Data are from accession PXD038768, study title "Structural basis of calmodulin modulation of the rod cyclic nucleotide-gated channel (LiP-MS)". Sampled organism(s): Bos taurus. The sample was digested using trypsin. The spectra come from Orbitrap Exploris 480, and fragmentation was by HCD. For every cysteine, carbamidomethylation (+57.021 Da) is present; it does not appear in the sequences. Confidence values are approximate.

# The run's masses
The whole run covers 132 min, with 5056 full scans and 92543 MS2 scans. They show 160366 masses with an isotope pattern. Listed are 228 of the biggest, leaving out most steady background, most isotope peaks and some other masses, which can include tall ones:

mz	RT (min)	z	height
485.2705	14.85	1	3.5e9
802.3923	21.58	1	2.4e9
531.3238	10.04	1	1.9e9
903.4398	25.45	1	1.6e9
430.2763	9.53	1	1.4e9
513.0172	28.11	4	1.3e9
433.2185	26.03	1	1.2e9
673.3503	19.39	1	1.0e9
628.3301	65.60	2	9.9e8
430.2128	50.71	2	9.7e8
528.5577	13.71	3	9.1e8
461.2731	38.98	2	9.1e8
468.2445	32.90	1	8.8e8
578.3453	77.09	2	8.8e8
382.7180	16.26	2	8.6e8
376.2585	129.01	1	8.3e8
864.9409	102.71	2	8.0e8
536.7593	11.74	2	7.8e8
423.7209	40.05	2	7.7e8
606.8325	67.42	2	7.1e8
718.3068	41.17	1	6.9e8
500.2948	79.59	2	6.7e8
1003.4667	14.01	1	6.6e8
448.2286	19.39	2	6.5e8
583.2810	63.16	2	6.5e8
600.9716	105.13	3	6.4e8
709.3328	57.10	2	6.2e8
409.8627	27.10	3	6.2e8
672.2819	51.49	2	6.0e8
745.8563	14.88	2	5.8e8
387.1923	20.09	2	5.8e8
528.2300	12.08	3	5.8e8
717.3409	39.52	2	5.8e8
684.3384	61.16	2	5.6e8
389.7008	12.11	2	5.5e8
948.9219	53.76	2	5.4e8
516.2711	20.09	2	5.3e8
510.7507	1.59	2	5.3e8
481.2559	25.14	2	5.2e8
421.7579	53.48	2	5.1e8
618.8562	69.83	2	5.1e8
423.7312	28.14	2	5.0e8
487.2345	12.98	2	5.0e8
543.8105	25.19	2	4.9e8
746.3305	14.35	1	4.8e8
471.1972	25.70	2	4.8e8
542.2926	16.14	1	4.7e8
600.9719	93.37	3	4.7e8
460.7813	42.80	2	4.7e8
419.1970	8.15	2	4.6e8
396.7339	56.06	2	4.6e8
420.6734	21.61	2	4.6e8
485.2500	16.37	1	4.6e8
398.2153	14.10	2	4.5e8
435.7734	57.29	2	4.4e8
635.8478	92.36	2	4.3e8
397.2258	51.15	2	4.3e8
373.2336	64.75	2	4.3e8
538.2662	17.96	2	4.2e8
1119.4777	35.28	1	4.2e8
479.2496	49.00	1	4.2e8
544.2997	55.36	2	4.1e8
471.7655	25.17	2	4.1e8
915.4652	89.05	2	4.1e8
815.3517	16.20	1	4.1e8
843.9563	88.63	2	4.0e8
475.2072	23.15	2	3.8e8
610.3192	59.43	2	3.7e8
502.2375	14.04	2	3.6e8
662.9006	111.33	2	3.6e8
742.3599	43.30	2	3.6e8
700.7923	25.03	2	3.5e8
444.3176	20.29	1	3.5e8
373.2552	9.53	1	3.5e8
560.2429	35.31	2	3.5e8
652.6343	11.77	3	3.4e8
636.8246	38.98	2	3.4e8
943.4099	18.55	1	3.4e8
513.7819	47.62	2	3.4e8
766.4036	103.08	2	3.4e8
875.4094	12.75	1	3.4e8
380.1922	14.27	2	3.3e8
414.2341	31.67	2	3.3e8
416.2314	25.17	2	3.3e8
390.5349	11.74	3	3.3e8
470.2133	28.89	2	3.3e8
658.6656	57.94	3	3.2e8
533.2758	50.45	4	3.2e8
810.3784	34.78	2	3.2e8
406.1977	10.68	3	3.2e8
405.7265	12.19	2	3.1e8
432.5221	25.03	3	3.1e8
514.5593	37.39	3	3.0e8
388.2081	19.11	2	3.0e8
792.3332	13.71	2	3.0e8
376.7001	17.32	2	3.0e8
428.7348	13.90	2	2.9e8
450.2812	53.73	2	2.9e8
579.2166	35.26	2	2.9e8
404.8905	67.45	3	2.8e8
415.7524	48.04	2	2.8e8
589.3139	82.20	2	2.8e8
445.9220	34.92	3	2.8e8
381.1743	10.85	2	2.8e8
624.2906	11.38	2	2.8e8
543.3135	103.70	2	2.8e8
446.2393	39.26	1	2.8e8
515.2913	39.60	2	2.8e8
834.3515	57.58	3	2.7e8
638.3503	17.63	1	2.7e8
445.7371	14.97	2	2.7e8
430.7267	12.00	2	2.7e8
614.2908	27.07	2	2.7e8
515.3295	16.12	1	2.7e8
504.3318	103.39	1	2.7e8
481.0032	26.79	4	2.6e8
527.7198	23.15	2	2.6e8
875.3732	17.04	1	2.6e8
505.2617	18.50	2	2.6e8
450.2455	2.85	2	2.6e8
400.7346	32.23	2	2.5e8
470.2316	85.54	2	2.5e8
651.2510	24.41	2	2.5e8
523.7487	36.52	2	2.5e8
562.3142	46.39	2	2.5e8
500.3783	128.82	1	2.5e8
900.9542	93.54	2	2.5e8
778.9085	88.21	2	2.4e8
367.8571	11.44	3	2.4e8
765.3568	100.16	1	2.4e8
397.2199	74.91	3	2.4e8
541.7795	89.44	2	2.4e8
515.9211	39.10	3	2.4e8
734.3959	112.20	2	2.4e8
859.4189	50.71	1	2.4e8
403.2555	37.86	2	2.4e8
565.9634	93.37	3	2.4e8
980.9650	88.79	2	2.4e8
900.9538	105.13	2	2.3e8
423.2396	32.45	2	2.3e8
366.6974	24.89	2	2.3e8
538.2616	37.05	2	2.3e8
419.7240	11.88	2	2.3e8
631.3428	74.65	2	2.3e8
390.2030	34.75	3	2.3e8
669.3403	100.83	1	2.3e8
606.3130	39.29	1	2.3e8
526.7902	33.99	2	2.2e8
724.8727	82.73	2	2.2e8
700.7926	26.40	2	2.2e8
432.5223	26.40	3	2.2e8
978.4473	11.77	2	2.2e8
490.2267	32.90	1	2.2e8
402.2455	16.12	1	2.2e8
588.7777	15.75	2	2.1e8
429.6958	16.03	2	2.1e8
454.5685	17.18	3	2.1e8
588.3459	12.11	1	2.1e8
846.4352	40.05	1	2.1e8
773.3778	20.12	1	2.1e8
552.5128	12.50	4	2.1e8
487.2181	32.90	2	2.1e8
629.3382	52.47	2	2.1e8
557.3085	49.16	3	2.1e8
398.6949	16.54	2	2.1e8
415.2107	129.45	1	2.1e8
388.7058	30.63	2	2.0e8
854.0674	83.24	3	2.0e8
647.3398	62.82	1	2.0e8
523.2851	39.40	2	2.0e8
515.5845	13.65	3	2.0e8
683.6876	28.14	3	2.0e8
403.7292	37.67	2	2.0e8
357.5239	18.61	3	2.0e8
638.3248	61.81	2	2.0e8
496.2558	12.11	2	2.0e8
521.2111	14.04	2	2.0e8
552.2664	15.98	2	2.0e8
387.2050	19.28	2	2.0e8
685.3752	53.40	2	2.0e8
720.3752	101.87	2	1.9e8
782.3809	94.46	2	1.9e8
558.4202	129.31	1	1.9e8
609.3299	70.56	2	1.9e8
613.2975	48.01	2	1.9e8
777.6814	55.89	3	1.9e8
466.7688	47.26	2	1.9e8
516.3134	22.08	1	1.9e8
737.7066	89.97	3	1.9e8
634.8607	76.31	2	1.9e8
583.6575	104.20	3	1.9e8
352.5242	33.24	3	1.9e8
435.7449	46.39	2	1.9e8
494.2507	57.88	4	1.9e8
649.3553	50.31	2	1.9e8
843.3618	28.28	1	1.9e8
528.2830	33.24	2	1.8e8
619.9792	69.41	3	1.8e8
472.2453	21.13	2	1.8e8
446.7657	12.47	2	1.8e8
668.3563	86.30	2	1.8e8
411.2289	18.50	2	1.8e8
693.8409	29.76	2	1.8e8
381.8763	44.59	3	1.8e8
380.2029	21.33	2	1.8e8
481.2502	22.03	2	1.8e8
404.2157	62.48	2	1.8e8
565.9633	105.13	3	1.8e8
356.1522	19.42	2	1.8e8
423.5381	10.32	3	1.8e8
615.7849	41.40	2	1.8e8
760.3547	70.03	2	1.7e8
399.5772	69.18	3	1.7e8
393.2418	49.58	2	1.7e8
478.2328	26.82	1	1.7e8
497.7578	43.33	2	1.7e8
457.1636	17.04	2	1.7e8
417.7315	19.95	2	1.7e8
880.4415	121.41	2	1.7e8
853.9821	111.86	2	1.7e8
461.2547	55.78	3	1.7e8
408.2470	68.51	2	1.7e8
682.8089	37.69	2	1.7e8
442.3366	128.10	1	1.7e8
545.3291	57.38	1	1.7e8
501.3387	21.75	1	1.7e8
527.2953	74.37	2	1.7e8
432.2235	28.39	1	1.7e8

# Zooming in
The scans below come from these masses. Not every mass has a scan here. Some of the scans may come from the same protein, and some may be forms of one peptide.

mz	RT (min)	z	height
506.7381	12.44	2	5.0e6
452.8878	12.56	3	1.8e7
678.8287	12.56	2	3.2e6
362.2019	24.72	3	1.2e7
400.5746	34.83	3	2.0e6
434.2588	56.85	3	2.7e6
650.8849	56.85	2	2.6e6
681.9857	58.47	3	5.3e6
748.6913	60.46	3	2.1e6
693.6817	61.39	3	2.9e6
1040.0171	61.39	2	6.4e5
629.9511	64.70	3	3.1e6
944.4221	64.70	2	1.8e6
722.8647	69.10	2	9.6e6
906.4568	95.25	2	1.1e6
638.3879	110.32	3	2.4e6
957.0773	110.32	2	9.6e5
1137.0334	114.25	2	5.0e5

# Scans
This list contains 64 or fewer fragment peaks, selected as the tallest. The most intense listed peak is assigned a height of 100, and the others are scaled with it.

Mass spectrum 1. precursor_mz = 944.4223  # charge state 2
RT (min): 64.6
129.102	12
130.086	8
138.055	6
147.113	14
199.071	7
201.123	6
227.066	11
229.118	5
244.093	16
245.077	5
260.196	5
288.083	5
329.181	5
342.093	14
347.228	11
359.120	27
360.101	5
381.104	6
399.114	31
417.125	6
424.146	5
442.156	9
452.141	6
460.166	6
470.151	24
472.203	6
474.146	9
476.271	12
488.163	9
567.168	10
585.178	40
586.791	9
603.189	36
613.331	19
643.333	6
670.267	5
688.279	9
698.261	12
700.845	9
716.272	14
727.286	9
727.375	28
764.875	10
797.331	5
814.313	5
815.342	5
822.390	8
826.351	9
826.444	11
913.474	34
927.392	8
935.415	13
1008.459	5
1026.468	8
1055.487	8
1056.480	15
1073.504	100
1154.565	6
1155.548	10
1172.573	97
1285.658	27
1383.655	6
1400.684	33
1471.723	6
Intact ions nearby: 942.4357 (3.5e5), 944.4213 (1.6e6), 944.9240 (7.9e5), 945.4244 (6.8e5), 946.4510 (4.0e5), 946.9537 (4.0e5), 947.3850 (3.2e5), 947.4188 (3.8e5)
Suggested sequence: EDDGADIVCSVNHESLK
Match confidence: 99%
Protein: Cell adhesion molecule 3 (CADM3, A0A3Q1M7P7)
Identified fragments: 129.102 (y1-H2O), 130.086 (y1-NH3), 147.113 (y1), 201.123 (int. SL), 227.066 (b2-H2O), 229.118 (int. DI), 244.093 (int. DGA), 245.077 (b2), 260.196 (y2), 288.083 (int. DDG), 342.093 (b3-H2O), 347.228 (y3), 359.120 (int. DDGA), 360.101 (b3), 399.114 (b4-H2O), 417.125 (b4), 460.166 (a5), 470.151 (b5-H2O), 476.271 (y4), 488.163 (b5), 585.178 (b6-H2O), 586.791 (y10^2+), 603.189 (b6), 613.331 (y5), 643.333 (y11^2+), 688.279 (a7), 698.261 (b7-H2O), 700.845 (y12^2+), 716.272 (b7), 727.375 (y6), 764.875 (y14^2+), 797.331 (b8-H2O), 815.342 (b8), 822.390 (y15^2+), 826.444 (y7), 913.474 (y8), 935.415 (precursor-H2O^2+), 1055.487 (y9-H2O), 1056.480 (y9-NH3), 1073.504 (y9), 1154.565 (y10-H2O), 1155.548 (y10-NH3), 1172.573 (y10), 1285.658 (y11), 1383.655 (y12-NH3), 1400.684 (y12), 1471.723 (y13)

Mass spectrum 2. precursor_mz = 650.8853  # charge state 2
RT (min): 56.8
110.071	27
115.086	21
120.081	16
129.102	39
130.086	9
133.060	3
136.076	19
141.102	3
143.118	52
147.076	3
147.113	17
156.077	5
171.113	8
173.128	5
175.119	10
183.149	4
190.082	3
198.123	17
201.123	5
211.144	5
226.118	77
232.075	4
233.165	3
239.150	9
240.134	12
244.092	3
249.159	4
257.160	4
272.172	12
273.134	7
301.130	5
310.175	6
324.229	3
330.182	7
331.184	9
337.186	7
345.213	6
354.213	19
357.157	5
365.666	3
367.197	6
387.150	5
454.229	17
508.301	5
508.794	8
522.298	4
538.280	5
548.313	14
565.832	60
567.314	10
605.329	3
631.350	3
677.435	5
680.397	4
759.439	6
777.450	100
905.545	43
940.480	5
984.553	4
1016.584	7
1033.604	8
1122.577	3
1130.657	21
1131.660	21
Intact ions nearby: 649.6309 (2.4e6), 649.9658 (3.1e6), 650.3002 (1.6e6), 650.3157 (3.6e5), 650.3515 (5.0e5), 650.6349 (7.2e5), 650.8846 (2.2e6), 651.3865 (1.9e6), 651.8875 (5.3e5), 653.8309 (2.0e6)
Suggested sequence: GIPQKPIISGYK
Match confidence: 99%
Protein: Cell adhesion molecule 3 (CADM3, A0A3Q1M7P7)
Identified fragments: 129.102 (y1-H2O), 130.086 (y1-NH3), 136.076 (imm Y), 143.118 (a2), 147.113 (y1), 171.113 (b2), 173.128 (int. IS-CO), 183.149 (int. IP-CO), 198.123 (int. PQ-CO), 201.123 (int. IS), 211.144 (int. IP), 226.118 (int. PQ), 257.160 (int. QK), 310.175 (y2), 324.229 (int. PII), 354.213 (int. PQK), 367.197 (y3), 454.229 (y4), 508.301 (y9-H2O^2+), 508.794 (y9-NH3^2+), 565.832 (y10^2+), 567.314 (y5), 677.435 (int. PQKPII), 680.397 (y6), 759.439 (y7-H2O), 777.450 (y7), 905.545 (y8), 1016.584 (y9-NH3), 1033.604 (y9), 1130.657 (y10), 1131.660 (y10 iso1)

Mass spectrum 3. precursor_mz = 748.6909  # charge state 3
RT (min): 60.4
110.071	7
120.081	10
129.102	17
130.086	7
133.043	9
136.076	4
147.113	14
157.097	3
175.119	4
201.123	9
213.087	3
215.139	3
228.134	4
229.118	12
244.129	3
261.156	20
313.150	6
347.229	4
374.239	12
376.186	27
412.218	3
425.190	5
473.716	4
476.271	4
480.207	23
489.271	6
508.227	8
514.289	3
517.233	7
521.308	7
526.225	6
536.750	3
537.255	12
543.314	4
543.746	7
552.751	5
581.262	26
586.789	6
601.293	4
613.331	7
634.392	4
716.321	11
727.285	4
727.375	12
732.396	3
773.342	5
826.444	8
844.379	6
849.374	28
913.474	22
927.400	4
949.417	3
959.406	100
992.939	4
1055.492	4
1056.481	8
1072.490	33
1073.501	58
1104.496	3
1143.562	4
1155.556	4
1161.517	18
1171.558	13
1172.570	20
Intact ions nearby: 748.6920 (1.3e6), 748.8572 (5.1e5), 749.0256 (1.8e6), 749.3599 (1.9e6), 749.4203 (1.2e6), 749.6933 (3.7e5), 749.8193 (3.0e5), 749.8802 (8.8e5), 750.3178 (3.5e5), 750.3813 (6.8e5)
Against scan 1, this peptide measures about 356.22 Da heavier. Recurring here: that scan's y4, y5, y6, y7, y8, y9, y10 and y10^2+. Moved by the same mass: that scan's b2 to 601.293 (b5 here), b3 to 716.321 (b6 here), b4 to 773.342 (b7 here), b5 to 844.379 (b8 here), b6 to 959.406 (b9 here).
Suggested sequence: VTREDDGADIVCSVNHESLK
Match confidence: 99%
Protein: Cell adhesion molecule 3 (CADM3, A0A3Q1M7P7)
Identified fragments: 110.071 (imm H), 129.102 (y1-H2O), 130.086 (y1-NH3), 133.043 (imm C(cam)), 147.113 (y1), 201.123 (b2), 229.118 (int. DI), 347.229 (y3), 476.271 (y4), 480.207 (b9^2+), 536.750 (b10^2+), 537.255 (y9^2+), 586.789 (y10^2+), 601.293 (b5), 613.331 (y5), 716.321 (b6), 727.375 (y6), 773.342 (b7), 826.444 (y7), 844.379 (b8), 913.474 (y8), 949.417 (b17^2+), 959.406 (b9), 992.939 (b18^2+), 1055.492 (y9-H2O), 1056.481 (y9-NH3), 1072.490 (b10), 1073.501 (y9), 1143.562 (a11), 1155.556 (y10-NH3), 1171.558 (b11), 1172.570 (y10)

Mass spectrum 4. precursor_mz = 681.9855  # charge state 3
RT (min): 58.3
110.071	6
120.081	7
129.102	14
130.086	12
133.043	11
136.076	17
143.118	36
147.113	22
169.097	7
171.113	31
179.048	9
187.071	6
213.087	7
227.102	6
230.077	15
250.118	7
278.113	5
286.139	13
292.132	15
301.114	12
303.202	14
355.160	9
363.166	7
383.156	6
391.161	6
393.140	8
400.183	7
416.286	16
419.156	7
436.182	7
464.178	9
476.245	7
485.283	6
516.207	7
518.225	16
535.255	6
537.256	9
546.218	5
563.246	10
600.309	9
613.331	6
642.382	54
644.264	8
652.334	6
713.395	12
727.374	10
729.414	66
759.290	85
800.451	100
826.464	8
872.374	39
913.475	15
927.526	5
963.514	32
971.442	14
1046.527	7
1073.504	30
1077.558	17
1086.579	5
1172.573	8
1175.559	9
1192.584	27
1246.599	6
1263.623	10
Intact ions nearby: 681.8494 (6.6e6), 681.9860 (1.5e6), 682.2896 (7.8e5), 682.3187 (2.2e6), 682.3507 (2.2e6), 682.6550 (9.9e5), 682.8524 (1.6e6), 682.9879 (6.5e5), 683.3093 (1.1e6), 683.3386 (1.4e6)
Relative to scan 1, the neutral mass is about 156.10 Da heavier. Shared peaks include that scan's y1, y5, y6, y8, y9 and y10. Shifted by that mass: that scan's b3 to 516.207 (b4 here), b5 to 644.264 (b6 here), b6 to 759.290 (b7 here), b7 to 872.374 (b8 here), b8 to 971.442 (b9 here).
Suggested sequence: REDDGADIVCSVNHESLK
Match confidence: 99%
Protein: Cell adhesion molecule 3 (CADM3, A0A3Q1M7P7)
Identified fragments: 110.071 (imm H), 129.102 (y1-H2O), 130.086 (y1-NH3), 133.043 (imm C(cam)), 147.113 (y1), 278.113 (b5-H2O^2+), 516.207 (b4), 537.256 (y9^2+), 613.331 (y5), 644.264 (b6), 727.374 (y6), 759.290 (b7), 872.374 (b8), 913.475 (y8), 971.442 (b9), 1073.504 (y9), 1172.573 (y10)

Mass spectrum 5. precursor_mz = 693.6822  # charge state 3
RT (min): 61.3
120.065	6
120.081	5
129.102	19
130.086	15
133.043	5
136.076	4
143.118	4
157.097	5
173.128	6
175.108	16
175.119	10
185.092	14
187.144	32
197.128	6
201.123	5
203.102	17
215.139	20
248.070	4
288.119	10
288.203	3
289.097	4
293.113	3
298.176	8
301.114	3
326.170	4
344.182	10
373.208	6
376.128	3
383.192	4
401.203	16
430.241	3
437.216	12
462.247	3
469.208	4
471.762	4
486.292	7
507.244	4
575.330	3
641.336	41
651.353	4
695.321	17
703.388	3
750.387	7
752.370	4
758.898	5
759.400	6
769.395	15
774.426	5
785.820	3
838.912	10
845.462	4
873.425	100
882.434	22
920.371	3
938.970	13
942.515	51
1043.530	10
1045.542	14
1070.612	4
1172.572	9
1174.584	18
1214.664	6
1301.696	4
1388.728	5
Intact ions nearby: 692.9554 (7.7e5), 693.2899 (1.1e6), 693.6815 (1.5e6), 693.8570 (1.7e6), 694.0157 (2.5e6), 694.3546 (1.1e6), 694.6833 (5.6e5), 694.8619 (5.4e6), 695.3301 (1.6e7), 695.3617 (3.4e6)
Suggested sequence: TTLSCQSSGSKPAAQLTWR
Match confidence: 99%
Protein: Cell adhesion molecule 3 (CADM3, A0A3Q1M7P7)
Identified fragments: 133.043 (imm C(cam)), 173.128 (int. LS-CO), 175.108 (a2), 175.119 (y1), 185.092 (b2-H2O), 187.144 (int. TL-CO), 197.128 (int. TL-H2O), 201.123 (int. LS), 203.102 (b2), 215.139 (int. TL), 248.070 (int. SC), 289.097 (int. CQ), 298.176 (b3-H2O), 376.128 (int. SCQ), 462.247 (y3), 471.762 (y8^2+), 575.330 (y4), 651.353 (y12^2+), 703.388 (y5), 750.387 (y14-NH3^2+), 758.898 (y14^2+), 759.400 (y14^2+ iso1), 774.426 (y6), 838.912 (y15^2+), 845.462 (y7), 873.425 (y16-H2O^2+), 882.434 (y16^2+), 938.970 (y17^2+), 942.515 (y8), 1070.612 (y9), 1214.664 (y11), 1301.696 (y12), 1388.728 (y13)

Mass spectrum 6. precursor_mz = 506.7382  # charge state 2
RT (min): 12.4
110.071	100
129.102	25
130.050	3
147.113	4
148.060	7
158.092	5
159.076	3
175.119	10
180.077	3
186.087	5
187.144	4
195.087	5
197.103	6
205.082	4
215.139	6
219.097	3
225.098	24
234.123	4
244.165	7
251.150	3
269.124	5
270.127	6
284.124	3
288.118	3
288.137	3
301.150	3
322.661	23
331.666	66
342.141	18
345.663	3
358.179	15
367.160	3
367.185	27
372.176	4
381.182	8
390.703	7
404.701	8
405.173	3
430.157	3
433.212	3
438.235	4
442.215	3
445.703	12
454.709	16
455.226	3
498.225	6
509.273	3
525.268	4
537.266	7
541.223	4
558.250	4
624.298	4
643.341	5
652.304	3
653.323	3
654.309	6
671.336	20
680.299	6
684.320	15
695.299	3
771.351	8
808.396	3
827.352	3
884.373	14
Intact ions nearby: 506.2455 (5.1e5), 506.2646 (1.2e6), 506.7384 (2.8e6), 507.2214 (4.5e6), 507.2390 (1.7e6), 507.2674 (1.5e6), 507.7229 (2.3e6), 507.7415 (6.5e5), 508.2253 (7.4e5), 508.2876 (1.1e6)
Suggested sequence: KGDQELHGE
Match confidence: 99%
Protein: Cell adhesion molecule 3 (CADM3, A0A3Q1M7P7)
Identified fragments: 110.071 (imm H), 130.050 (y1-H2O), 148.060 (y1), 205.082 (y2), 284.124 (b3-NH3), 301.150 (b3), 342.141 (y3), 404.701 (b7^2+), 405.173 (y7-H2O^2+), 430.157 (int. GDQE), 433.212 (b8^2+), 455.226 (y4), 498.225 (precursor-NH3^2+), 541.223 (b5-NH3), 558.250 (b5), 643.341 (a6), 653.323 (b6-H2O), 654.309 (b6-NH3), 671.336 (b6), 695.299 (y6-NH3), 808.396 (b7), 827.352 (y7), 884.373 (y8)

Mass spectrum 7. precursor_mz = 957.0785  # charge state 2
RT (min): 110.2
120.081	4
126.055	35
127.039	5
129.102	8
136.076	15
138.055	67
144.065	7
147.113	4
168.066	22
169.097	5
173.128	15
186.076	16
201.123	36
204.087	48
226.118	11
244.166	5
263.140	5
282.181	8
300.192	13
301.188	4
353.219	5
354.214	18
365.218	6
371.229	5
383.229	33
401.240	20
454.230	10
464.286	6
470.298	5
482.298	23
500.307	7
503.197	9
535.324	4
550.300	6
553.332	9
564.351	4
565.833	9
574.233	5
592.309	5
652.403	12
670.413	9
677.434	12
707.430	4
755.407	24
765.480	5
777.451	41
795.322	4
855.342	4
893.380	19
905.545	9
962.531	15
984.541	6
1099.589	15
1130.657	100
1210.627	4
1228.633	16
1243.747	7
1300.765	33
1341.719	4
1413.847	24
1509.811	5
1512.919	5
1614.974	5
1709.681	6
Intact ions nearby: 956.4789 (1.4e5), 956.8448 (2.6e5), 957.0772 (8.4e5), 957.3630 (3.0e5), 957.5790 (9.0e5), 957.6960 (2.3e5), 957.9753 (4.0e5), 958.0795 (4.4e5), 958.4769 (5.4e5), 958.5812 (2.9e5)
Against scan 2, the neutral mass is about 612.39 Da heavier. Recurring here: scan 2's y1, y4, y7, y8, y10 and y10^2+.
Suggested sequence: SLVTVLGIPQKPIISGYK
Match confidence: 99%
Protein: Cell adhesion molecule 3 (CADM3, A0A3Q1M7P7)
Identified fragments: 129.102 (y1-H2O), 136.076 (imm Y), 147.113 (y1), 173.128 (a2), 201.123 (b2), 226.118 (int. PQ), 282.181 (b3-H2O), 300.192 (b3), 354.214 (int. PQK), 371.229 (int. TVLG), 383.229 (b4-H2O), 401.240 (b4), 454.230 (y4), 482.298 (b5-H2O), 500.307 (b5), 564.351 (int. PQKPI), 565.833 (y10^2+), 652.403 (b7-H2O), 670.413 (b7), 677.434 (int. PQKPII), 707.430 (y13^2+), 765.480 (b8-H2O), 777.451 (y7), 905.545 (y8), 1130.657 (y10), 1243.747 (y11), 1300.765 (y12), 1413.847 (y13), 1512.919 (y14)

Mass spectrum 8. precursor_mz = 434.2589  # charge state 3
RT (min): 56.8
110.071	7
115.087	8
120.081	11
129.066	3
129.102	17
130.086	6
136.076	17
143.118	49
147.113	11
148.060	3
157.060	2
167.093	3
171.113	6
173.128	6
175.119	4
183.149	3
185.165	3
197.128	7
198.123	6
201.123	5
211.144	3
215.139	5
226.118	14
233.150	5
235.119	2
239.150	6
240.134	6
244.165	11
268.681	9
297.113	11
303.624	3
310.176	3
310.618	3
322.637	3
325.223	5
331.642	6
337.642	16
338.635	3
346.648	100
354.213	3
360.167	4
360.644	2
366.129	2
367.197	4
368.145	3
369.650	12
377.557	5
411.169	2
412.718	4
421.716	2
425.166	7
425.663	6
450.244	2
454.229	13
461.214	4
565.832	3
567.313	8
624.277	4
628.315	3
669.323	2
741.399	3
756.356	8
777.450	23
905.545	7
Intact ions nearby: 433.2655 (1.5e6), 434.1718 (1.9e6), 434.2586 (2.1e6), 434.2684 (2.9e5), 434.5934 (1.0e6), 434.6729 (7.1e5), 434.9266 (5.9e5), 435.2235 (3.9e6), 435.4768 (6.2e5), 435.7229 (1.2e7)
Same neutral mass as scan 2, in a different charge state and at about the same time. Recurring here: that scan's y1, y2, y3, y4, y5, y7, y8 and y10^2+.
Suggested sequence: GIPQKPIISGYK
Match confidence: 99%
Protein: Cell adhesion molecule 3 (CADM3, A0A3Q1M7P7)
Identified fragments: 129.102 (y1-H2O), 130.086 (y1-NH3), 136.076 (imm Y), 143.118 (a2), 147.113 (y1), 171.113 (b2), 310.176 (y2), 354.213 (int. PQK), 367.197 (y3), 377.557 (y10^3+), 454.229 (y4), 565.832 (y10^2+), 567.313 (y5), 777.450 (y7), 905.545 (y8)

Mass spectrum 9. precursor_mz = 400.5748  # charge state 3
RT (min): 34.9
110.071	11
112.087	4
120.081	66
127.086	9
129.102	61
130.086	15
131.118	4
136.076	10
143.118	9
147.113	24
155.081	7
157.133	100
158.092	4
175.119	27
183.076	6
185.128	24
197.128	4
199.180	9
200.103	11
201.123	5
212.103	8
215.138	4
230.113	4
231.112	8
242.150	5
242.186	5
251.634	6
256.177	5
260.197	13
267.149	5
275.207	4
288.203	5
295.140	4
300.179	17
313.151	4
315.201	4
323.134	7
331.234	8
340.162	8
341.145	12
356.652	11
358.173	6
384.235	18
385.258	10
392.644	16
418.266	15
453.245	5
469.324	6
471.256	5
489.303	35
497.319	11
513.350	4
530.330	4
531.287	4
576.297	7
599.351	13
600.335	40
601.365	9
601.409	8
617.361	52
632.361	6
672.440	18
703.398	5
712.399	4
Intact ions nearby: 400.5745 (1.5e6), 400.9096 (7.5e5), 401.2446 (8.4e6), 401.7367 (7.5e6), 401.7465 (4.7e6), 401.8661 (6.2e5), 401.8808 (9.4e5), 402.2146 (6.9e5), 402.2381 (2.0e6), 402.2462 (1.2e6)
Suggested sequence: RVQLAEDLKK
Match confidence: 99%
Protein: Dynamin-like GTPase OPA1, mitochondrial (OPA1, A0A3Q1LJL3)
Identified fragments: 112.087 (imm R-NH3), 120.081 (b2-NH3^2+), 129.102 (y1-H2O), 130.086 (y1-NH3), 147.113 (y1), 256.177 (b2), 275.207 (y2), 384.235 (b3), 469.324 (a4), 497.319 (b4), 632.361 (y5), 703.398 (y6)

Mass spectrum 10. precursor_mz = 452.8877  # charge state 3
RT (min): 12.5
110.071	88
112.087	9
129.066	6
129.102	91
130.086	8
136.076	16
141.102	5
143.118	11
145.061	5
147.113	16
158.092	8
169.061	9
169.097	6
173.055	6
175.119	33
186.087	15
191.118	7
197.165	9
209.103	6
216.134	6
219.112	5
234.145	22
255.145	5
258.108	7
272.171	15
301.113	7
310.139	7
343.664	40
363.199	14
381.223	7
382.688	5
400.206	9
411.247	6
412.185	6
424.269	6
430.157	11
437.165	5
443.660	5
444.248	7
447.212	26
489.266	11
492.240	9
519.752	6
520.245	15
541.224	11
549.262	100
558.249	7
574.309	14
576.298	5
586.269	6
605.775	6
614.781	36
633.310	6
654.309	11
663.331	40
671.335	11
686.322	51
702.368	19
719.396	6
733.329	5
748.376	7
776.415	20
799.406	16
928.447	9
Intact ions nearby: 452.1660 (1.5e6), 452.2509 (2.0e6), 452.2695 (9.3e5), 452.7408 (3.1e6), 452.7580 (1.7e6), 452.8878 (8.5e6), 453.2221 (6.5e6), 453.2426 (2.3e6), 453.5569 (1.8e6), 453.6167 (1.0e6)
Against scan 6, this peptide measures about 344.18 Da heavier. The peaks in common include scan 6's b5 and b6. Shifted by that mass: that scan's y1 to 492.240 (y4 here), y2 to 549.262 (y5 here), y3 to 686.322 (y6 here), y4 to 799.406 (y7 here).
Suggested sequence: KGDQELHGESTR
Match confidence: 99%
Protein: Cell adhesion molecule 3 (CADM3, A0A3Q1M7P7)
Identified fragments: 110.071 (imm H), 112.087 (imm R-NH3), 145.061 (int. GD-CO), 158.092 (y1-NH3), 169.097 (b2-NH3), 173.055 (int. GD), 175.119 (y1), 258.108 (int. QE), 301.113 (int. GDQ), 343.664 (y6^2+), 363.199 (y3), 400.206 (y7^2+), 412.185 (b4-NH3), 430.157 (int. GDQE), 447.212 (precursor-NH3^3+), 492.240 (y4), 519.752 (y9-H2O^2+), 520.245 (y9-NH3^2+), 541.224 (b5-NH3), 549.262 (y5), 558.249 (b5), 586.269 (y10^2+), 605.775 (y11-H2O^2+), 614.781 (y11^2+), 654.309 (b6-NH3), 671.335 (b6), 686.322 (y6), 799.406 (y7), 928.447 (y8)

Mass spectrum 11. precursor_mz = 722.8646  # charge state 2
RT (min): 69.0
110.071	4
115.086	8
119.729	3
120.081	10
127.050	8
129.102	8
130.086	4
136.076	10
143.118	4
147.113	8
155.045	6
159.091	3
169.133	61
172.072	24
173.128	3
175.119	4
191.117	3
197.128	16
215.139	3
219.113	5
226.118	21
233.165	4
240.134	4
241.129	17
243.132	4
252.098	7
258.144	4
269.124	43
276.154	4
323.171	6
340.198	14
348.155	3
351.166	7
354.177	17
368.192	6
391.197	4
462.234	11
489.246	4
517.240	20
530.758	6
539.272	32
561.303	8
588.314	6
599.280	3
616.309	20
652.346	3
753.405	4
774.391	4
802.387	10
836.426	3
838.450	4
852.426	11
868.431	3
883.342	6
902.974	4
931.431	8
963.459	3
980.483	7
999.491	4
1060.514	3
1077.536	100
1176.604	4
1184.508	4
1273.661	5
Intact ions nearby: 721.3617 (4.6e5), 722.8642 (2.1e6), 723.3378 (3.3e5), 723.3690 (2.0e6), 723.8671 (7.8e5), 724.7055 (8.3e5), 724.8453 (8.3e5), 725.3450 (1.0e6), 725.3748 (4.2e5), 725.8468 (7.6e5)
Suggested sequence: GNPVPQQYVWEK
Match confidence: 99%
Protein: Cell adhesion molecule 3 (CADM3, A0A3Q1M7P7)
Identified fragments: 129.102 (y1-H2O), 130.086 (y1-NH3), 136.076 (imm Y), 147.113 (y1), 155.045 (b2-NH3), 159.091 (imm W), 169.133 (int. PV-CO), 172.072 (b2), 197.128 (int. PV), 226.118 (int. PQ), 241.129 (a3), 252.098 (b3-NH3), 258.144 (y2-H2O), 269.124 (b3), 276.154 (y2), 340.198 (a4), 351.166 (b4-NH3), 354.177 (int. PQQ), 368.192 (b4), 391.197 (int. QYV), 462.234 (y3), 517.240 (int. PQQY), 530.758 (y8-NH3^2+), 539.272 (y8^2+), 561.303 (y4), 616.309 (int. PQQYV), 802.387 (int. PQQYVW), 852.426 (y6), 963.459 (y7-NH3), 980.483 (y7), 1060.514 (y8-NH3), 1077.536 (y8), 1176.604 (y9), 1273.661 (y10)

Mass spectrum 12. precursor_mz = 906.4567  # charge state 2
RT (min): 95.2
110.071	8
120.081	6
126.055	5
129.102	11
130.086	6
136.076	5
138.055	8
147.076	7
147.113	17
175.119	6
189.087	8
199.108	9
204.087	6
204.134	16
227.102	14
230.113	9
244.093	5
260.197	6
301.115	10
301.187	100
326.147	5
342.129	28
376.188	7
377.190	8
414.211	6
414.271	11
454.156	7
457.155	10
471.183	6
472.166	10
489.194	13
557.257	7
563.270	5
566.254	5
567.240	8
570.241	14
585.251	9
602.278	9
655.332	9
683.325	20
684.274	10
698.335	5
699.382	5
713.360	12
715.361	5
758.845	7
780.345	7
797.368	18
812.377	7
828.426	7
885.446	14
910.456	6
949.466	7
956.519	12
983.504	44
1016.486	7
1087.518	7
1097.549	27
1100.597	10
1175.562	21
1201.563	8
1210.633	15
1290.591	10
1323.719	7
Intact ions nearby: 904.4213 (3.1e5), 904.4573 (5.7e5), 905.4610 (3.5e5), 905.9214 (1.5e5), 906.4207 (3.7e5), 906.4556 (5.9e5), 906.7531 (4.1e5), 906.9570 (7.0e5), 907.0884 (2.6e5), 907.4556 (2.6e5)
Suggested sequence: STGNELLNPEDDLLPGK
Match confidence: 99%
Protein: Gephyrin (GPHN, A0A3Q1N4F3)
Identified fragments: 129.102 (y1-H2O), 130.086 (y1-NH3), 147.113 (y1), 189.087 (b2), 199.108 (int. PE-CO), 204.134 (y2), 227.102 (int. PE), 244.093 (int. NE), 301.115 (int. GNE), 301.187 (y3), 342.129 (int. PED), 414.271 (y4), 457.155 (int. PEDD), 471.183 (b5-H2O), 472.166 (b5-NH3), 489.194 (b5), 570.241 (int. PEDDL), 585.251 (b6-NH3), 602.278 (b6), 683.325 (int. PEDDLL), 698.335 (b7-NH3), 715.361 (b7), 812.377 (b8-NH3), 983.504 (y9), 1097.549 (y10), 1210.633 (y11), 1323.719 (y12)

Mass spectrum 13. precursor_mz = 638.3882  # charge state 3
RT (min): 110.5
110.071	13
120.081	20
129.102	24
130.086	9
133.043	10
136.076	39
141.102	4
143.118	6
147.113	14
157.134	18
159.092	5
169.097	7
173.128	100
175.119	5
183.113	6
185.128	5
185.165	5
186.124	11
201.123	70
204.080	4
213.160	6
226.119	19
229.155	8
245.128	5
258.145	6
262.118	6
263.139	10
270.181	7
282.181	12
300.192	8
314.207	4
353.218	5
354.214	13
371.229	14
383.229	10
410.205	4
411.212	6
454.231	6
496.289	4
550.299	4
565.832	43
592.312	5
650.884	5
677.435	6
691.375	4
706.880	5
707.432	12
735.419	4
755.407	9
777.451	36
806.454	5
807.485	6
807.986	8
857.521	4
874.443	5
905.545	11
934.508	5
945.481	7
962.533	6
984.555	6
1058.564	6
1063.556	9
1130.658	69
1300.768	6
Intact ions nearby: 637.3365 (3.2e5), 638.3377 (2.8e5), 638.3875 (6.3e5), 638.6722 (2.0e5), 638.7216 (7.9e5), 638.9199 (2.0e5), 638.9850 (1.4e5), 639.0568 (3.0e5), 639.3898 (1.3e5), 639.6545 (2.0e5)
Same neutral mass as scan 7, at another charge and at about the same time. Shared peaks include that scan's y1, y4, y7, y8, y10, y10^2+, y12 and y13^2+.
Suggested sequence: SLVTVLGIPQKPIISGYK
Match confidence: 99%
Protein: Cell adhesion molecule 3 (CADM3, A0A3Q1M7P7)
Identified fragments: 129.102 (y1-H2O), 130.086 (y1-NH3), 136.076 (imm Y), 147.113 (y1), 173.128 (a2), 183.113 (b2-H2O), 185.165 (int. LV-CO), 201.123 (b2), 213.160 (int. LV), 226.119 (int. PQ), 258.145 (int. ISG), 270.181 (int. VLG), 282.181 (b3-H2O), 300.192 (b3), 314.207 (int. LVT), 354.214 (int. PQK), 371.229 (int. TVLG), 383.229 (b4-H2O), 454.231 (y4), 565.832 (y10^2+), 650.884 (y12^2+), 677.435 (int. PQKPII), 707.432 (y13^2+), 777.451 (y7), 807.485 (y15^2+), 807.986 (y15^2+ iso1), 905.545 (y8), 1130.658 (y10), 1300.768 (y12)

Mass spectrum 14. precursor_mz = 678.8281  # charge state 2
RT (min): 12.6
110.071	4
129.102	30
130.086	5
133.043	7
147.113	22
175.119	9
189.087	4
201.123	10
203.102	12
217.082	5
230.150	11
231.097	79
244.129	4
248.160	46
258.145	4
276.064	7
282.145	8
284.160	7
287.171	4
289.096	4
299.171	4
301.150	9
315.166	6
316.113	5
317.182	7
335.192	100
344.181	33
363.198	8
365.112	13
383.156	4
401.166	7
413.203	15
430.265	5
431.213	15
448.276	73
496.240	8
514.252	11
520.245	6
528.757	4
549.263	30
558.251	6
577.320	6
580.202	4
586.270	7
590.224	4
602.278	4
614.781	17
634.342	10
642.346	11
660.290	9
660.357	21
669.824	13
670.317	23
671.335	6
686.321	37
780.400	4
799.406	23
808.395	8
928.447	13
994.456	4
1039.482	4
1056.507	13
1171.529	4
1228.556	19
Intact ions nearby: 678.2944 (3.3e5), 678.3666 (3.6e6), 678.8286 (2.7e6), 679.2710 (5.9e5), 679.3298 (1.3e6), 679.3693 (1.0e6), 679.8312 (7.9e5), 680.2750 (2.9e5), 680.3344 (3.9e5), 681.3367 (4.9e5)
Same neutral mass as scan 10, in a different charge state and at about the same time. The peaks in common include that scan's y1, y3, y5, y6, y7, y8, y10^2+ and y11^2+.
Suggested sequence: KGDQELHGESTR
Match confidence: 99%
Protein: Cell adhesion molecule 3 (CADM3, A0A3Q1M7P7)
Identified fragments: 110.071 (imm H), 175.119 (y1), 301.150 (b3), 363.198 (y3), 520.245 (y9-NH3^2+), 528.757 (y9^2+), 549.263 (y5), 558.251 (b5), 586.270 (y10^2+), 614.781 (y11^2+), 669.824 (precursor-H2O^2+), 670.317 (precursor-NH3^2+), 671.335 (b6), 686.321 (y6), 780.400 (a7), 799.406 (y7), 808.395 (b7), 928.447 (y8), 994.456 (b9), 1039.482 (y9-NH3), 1056.507 (y9), 1171.529 (y10), 1228.556 (y11)

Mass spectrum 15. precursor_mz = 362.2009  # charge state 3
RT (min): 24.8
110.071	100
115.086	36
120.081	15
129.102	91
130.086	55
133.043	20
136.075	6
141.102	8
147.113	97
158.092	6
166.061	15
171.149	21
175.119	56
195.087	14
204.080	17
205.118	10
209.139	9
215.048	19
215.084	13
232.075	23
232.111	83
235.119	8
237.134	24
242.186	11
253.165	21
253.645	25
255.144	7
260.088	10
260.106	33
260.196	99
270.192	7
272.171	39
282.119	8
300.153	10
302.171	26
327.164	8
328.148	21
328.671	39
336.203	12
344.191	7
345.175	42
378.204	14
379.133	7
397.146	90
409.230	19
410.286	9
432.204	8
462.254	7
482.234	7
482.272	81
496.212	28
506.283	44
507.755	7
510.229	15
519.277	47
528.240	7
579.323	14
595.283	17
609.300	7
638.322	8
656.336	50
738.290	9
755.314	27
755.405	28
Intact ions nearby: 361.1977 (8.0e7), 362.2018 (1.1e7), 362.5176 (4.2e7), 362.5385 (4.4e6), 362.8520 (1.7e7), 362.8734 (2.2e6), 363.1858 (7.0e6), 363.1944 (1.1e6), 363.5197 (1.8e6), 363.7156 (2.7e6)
Suggested sequence: IRPDPPHPR
Match confidence: 90%
Protein: Cell adhesion molecule 3 (CADM3, A0A3Q1M7P7)
Identified fragments: 110.071 (imm H), 158.092 (y1-NH3), 175.119 (y1), 205.118 (y3^2+), 253.165 (b2-NH3), 253.645 (y4^2+), 255.144 (y2-NH3), 270.192 (b2), 272.171 (y2), 302.171 (y5^2+), 409.230 (y3), 482.272 (b4), 506.283 (y4), 579.323 (b5)

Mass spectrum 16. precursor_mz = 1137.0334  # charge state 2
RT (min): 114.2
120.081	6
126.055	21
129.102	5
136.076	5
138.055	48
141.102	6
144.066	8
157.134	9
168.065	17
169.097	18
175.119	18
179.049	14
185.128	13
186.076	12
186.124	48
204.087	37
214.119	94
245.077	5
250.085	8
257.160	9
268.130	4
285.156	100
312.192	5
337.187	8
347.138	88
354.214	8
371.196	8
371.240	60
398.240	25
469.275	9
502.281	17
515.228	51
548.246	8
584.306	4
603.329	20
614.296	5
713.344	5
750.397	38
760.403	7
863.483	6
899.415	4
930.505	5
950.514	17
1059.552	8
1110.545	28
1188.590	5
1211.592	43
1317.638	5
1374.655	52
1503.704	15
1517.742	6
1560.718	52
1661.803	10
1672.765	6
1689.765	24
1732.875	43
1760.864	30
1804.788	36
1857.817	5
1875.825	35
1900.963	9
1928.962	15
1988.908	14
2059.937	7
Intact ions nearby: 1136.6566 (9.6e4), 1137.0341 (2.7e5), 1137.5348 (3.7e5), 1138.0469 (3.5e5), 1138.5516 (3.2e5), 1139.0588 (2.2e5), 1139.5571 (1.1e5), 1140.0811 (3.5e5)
Suggested sequence: NVALADEGEYTCSIFTMPVR
Match confidence: 99%
Protein: Cell adhesion molecule 3 (CADM3, A0A3Q1M7P7)
Identified fragments: 120.081 (imm F), 136.076 (imm Y), 157.134 (int. AL-CO), 175.119 (y1), 185.128 (int. AL), 186.124 (a2), 214.119 (b2), 245.077 (int. DE), 257.160 (a3), 268.130 (b3-NH3), 285.156 (b3), 354.214 (y3-NH3), 371.240 (y3), 398.240 (b4), 469.275 (b5), 502.281 (y4), 584.306 (b6), 603.329 (y5), 713.344 (b7), 750.397 (y6), 863.483 (y7), 899.415 (b9), 950.514 (y8), 1110.545 (y9), 1211.592 (y10), 1374.655 (y11), 1503.704 (y12), 1560.718 (y13), 1689.765 (y14), 1804.788 (y15), 1857.817 (y16-H2O), 1875.825 (y16), 1988.908 (y17), 2059.937 (y18)

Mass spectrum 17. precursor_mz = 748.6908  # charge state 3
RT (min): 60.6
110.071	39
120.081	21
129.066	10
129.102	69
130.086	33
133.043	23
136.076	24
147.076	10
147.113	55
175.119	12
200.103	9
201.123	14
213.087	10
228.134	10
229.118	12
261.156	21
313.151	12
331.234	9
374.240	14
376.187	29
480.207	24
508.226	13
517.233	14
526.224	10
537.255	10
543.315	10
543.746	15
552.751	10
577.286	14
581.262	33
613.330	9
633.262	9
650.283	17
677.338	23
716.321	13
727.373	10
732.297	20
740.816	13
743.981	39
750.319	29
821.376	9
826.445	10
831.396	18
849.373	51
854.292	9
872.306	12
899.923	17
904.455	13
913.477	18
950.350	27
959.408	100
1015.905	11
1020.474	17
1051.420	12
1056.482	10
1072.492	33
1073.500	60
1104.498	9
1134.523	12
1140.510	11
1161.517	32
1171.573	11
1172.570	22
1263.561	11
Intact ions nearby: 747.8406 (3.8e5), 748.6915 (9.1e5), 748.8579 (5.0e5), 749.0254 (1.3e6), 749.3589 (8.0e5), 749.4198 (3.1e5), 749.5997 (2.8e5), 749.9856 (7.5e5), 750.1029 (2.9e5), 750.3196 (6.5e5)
The same precursor as scan 3 and at about the same time. Recurring here: scan 3's y1, y5, y6, y7, y8, y9, y9^2+ and y10.
Suggested sequence: VTREDDGADIVCSVNHESLK
Match confidence: 99%
Protein: Cell adhesion molecule 3 (CADM3, A0A3Q1M7P7)
Identified fragments: 110.071 (imm H), 129.102 (y1-H2O), 130.086 (y1-NH3), 133.043 (imm C(cam)), 147.113 (y1), 201.123 (b2), 480.207 (b9^2+), 537.255 (y9^2+), 613.330 (y5), 716.321 (b6), 727.373 (y6), 826.445 (y7), 913.477 (y8), 959.408 (b9), 1056.482 (y9-NH3), 1072.492 (b10), 1073.500 (y9), 1172.570 (y10)

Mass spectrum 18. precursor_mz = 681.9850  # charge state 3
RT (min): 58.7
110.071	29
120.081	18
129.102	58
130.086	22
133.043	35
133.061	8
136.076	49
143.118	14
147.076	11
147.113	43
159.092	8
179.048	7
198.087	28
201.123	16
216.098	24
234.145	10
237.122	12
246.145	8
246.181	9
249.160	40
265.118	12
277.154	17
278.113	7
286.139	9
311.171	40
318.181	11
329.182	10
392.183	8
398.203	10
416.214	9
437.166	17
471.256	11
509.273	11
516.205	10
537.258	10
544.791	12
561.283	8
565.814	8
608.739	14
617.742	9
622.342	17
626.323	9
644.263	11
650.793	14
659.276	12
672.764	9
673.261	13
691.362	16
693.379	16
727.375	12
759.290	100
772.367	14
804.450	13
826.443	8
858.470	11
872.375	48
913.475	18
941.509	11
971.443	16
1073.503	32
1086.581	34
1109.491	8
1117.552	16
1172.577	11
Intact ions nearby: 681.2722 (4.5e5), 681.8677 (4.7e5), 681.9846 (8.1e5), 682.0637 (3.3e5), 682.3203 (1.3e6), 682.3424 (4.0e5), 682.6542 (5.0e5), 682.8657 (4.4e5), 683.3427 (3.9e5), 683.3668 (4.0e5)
Same precursor as scan 4 and at about the same time. Shared peaks include scan 4's b8, b9, y1, y6, y8, y9, y9^2+ and y10.
Suggested sequence: REDDGADIVCSVNHESLK
Match confidence: 99%
Protein: Cell adhesion molecule 3 (CADM3, A0A3Q1M7P7)
Identified fragments: 110.071 (imm H), 129.102 (y1-H2O), 130.086 (y1-NH3), 133.043 (imm C(cam)), 147.113 (y1), 278.113 (b5-H2O^2+), 516.205 (b4), 537.258 (y9^2+), 644.263 (b6), 727.375 (y6), 759.290 (b7), 826.443 (y7), 872.375 (b8), 913.475 (y8), 971.443 (b9), 1073.503 (y9), 1172.577 (y10)

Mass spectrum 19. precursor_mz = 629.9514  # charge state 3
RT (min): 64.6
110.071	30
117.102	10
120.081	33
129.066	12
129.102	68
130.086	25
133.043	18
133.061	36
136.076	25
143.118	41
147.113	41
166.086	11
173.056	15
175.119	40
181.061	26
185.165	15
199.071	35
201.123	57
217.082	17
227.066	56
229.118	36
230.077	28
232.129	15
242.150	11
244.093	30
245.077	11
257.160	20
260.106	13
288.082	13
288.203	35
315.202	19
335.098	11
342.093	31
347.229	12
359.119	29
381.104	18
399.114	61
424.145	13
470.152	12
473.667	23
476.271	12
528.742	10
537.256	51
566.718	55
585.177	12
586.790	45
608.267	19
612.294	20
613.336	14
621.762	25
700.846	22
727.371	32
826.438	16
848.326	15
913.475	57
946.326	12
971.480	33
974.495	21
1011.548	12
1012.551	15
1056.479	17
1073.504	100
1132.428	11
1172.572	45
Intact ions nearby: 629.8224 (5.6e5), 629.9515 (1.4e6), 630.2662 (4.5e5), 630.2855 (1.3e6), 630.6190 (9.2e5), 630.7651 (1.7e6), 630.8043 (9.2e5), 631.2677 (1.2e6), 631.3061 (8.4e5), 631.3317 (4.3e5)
The same neutral mass as scan 1, in a different charge state and at about the same time. Shared peaks include that scan's y5, y6, y7, y8, y9, y10, y10^2+ and y12^2+.
Suggested sequence: EDDGADIVCSVNHESLK
Match confidence: 99%
Protein: Cell adhesion molecule 3 (CADM3, A0A3Q1M7P7)
Identified fragments: 110.071 (imm H), 129.066 (int. GA), 129.102 (y1-H2O), 130.086 (y1-NH3), 133.043 (imm C(cam)), 147.113 (y1), 173.056 (int. DG), 201.123 (int. SL), 217.082 (a2), 227.066 (b2-H2O), 229.118 (int. DI), 244.093 (int. DGA), 245.077 (b2), 260.106 (int. VC), 288.082 (int. DDG), 342.093 (b3-H2O), 347.229 (y3), 359.119 (int. DDGA), 399.114 (b4-H2O), 470.152 (b5-H2O), 476.271 (y4), 528.742 (y9-NH3^2+), 537.256 (y9^2+), 585.177 (b6-H2O), 586.790 (y10^2+), 613.336 (y5), 700.846 (y12^2+), 727.371 (y6), 826.438 (y7), 913.475 (y8), 1056.479 (y9-NH3), 1073.504 (y9), 1172.572 (y10)

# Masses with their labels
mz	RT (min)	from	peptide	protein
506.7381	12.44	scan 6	KGDQELHGE	CADM3
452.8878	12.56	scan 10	KGDQELHGESTR	CADM3
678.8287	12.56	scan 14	KGDQELHGESTR	CADM3
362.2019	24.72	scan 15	IRPDPPHPR	CADM3
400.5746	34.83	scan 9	RVQLAEDLKK	OPA1
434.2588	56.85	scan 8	GIPQKPIISGYK	CADM3
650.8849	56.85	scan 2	GIPQKPIISGYK	CADM3
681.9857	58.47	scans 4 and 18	REDDGADIVCSVNHESLK	CADM3
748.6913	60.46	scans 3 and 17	VTREDDGADIVCSVNHESLK	CADM3
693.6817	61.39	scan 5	TTLSCQSSGSKPAAQLTWR	CADM3
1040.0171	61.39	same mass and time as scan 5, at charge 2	TTLSCQSSGSKPAAQLTWR	CADM3
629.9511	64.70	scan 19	EDDGADIVCSVNHESLK	CADM3
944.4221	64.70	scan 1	EDDGADIVCSVNHESLK	CADM3
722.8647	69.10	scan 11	GNPVPQQYVWEK	CADM3
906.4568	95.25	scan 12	STGNELLNPEDDLLPGK	GPHN
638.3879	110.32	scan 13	SLVTVLGIPQKPIISGYK	CADM3
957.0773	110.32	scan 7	SLVTVLGIPQKPIISGYK	CADM3
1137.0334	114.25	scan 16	NVALADEGEYTCSIFTMPVR	CADM3

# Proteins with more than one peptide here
- Scans 1, 2, 3, 4, 5, 6, 7, 8, 10, 11, 13, 14, 15, 16, 17, 18 and 19: 11 peptides of Cell adhesion molecule 3 (CADM3, A0A3Q1M7P7). These scans cover residues 136-155, 159-176, 185-215, 235-254, 274-282 and 295-306 of its 435 residues.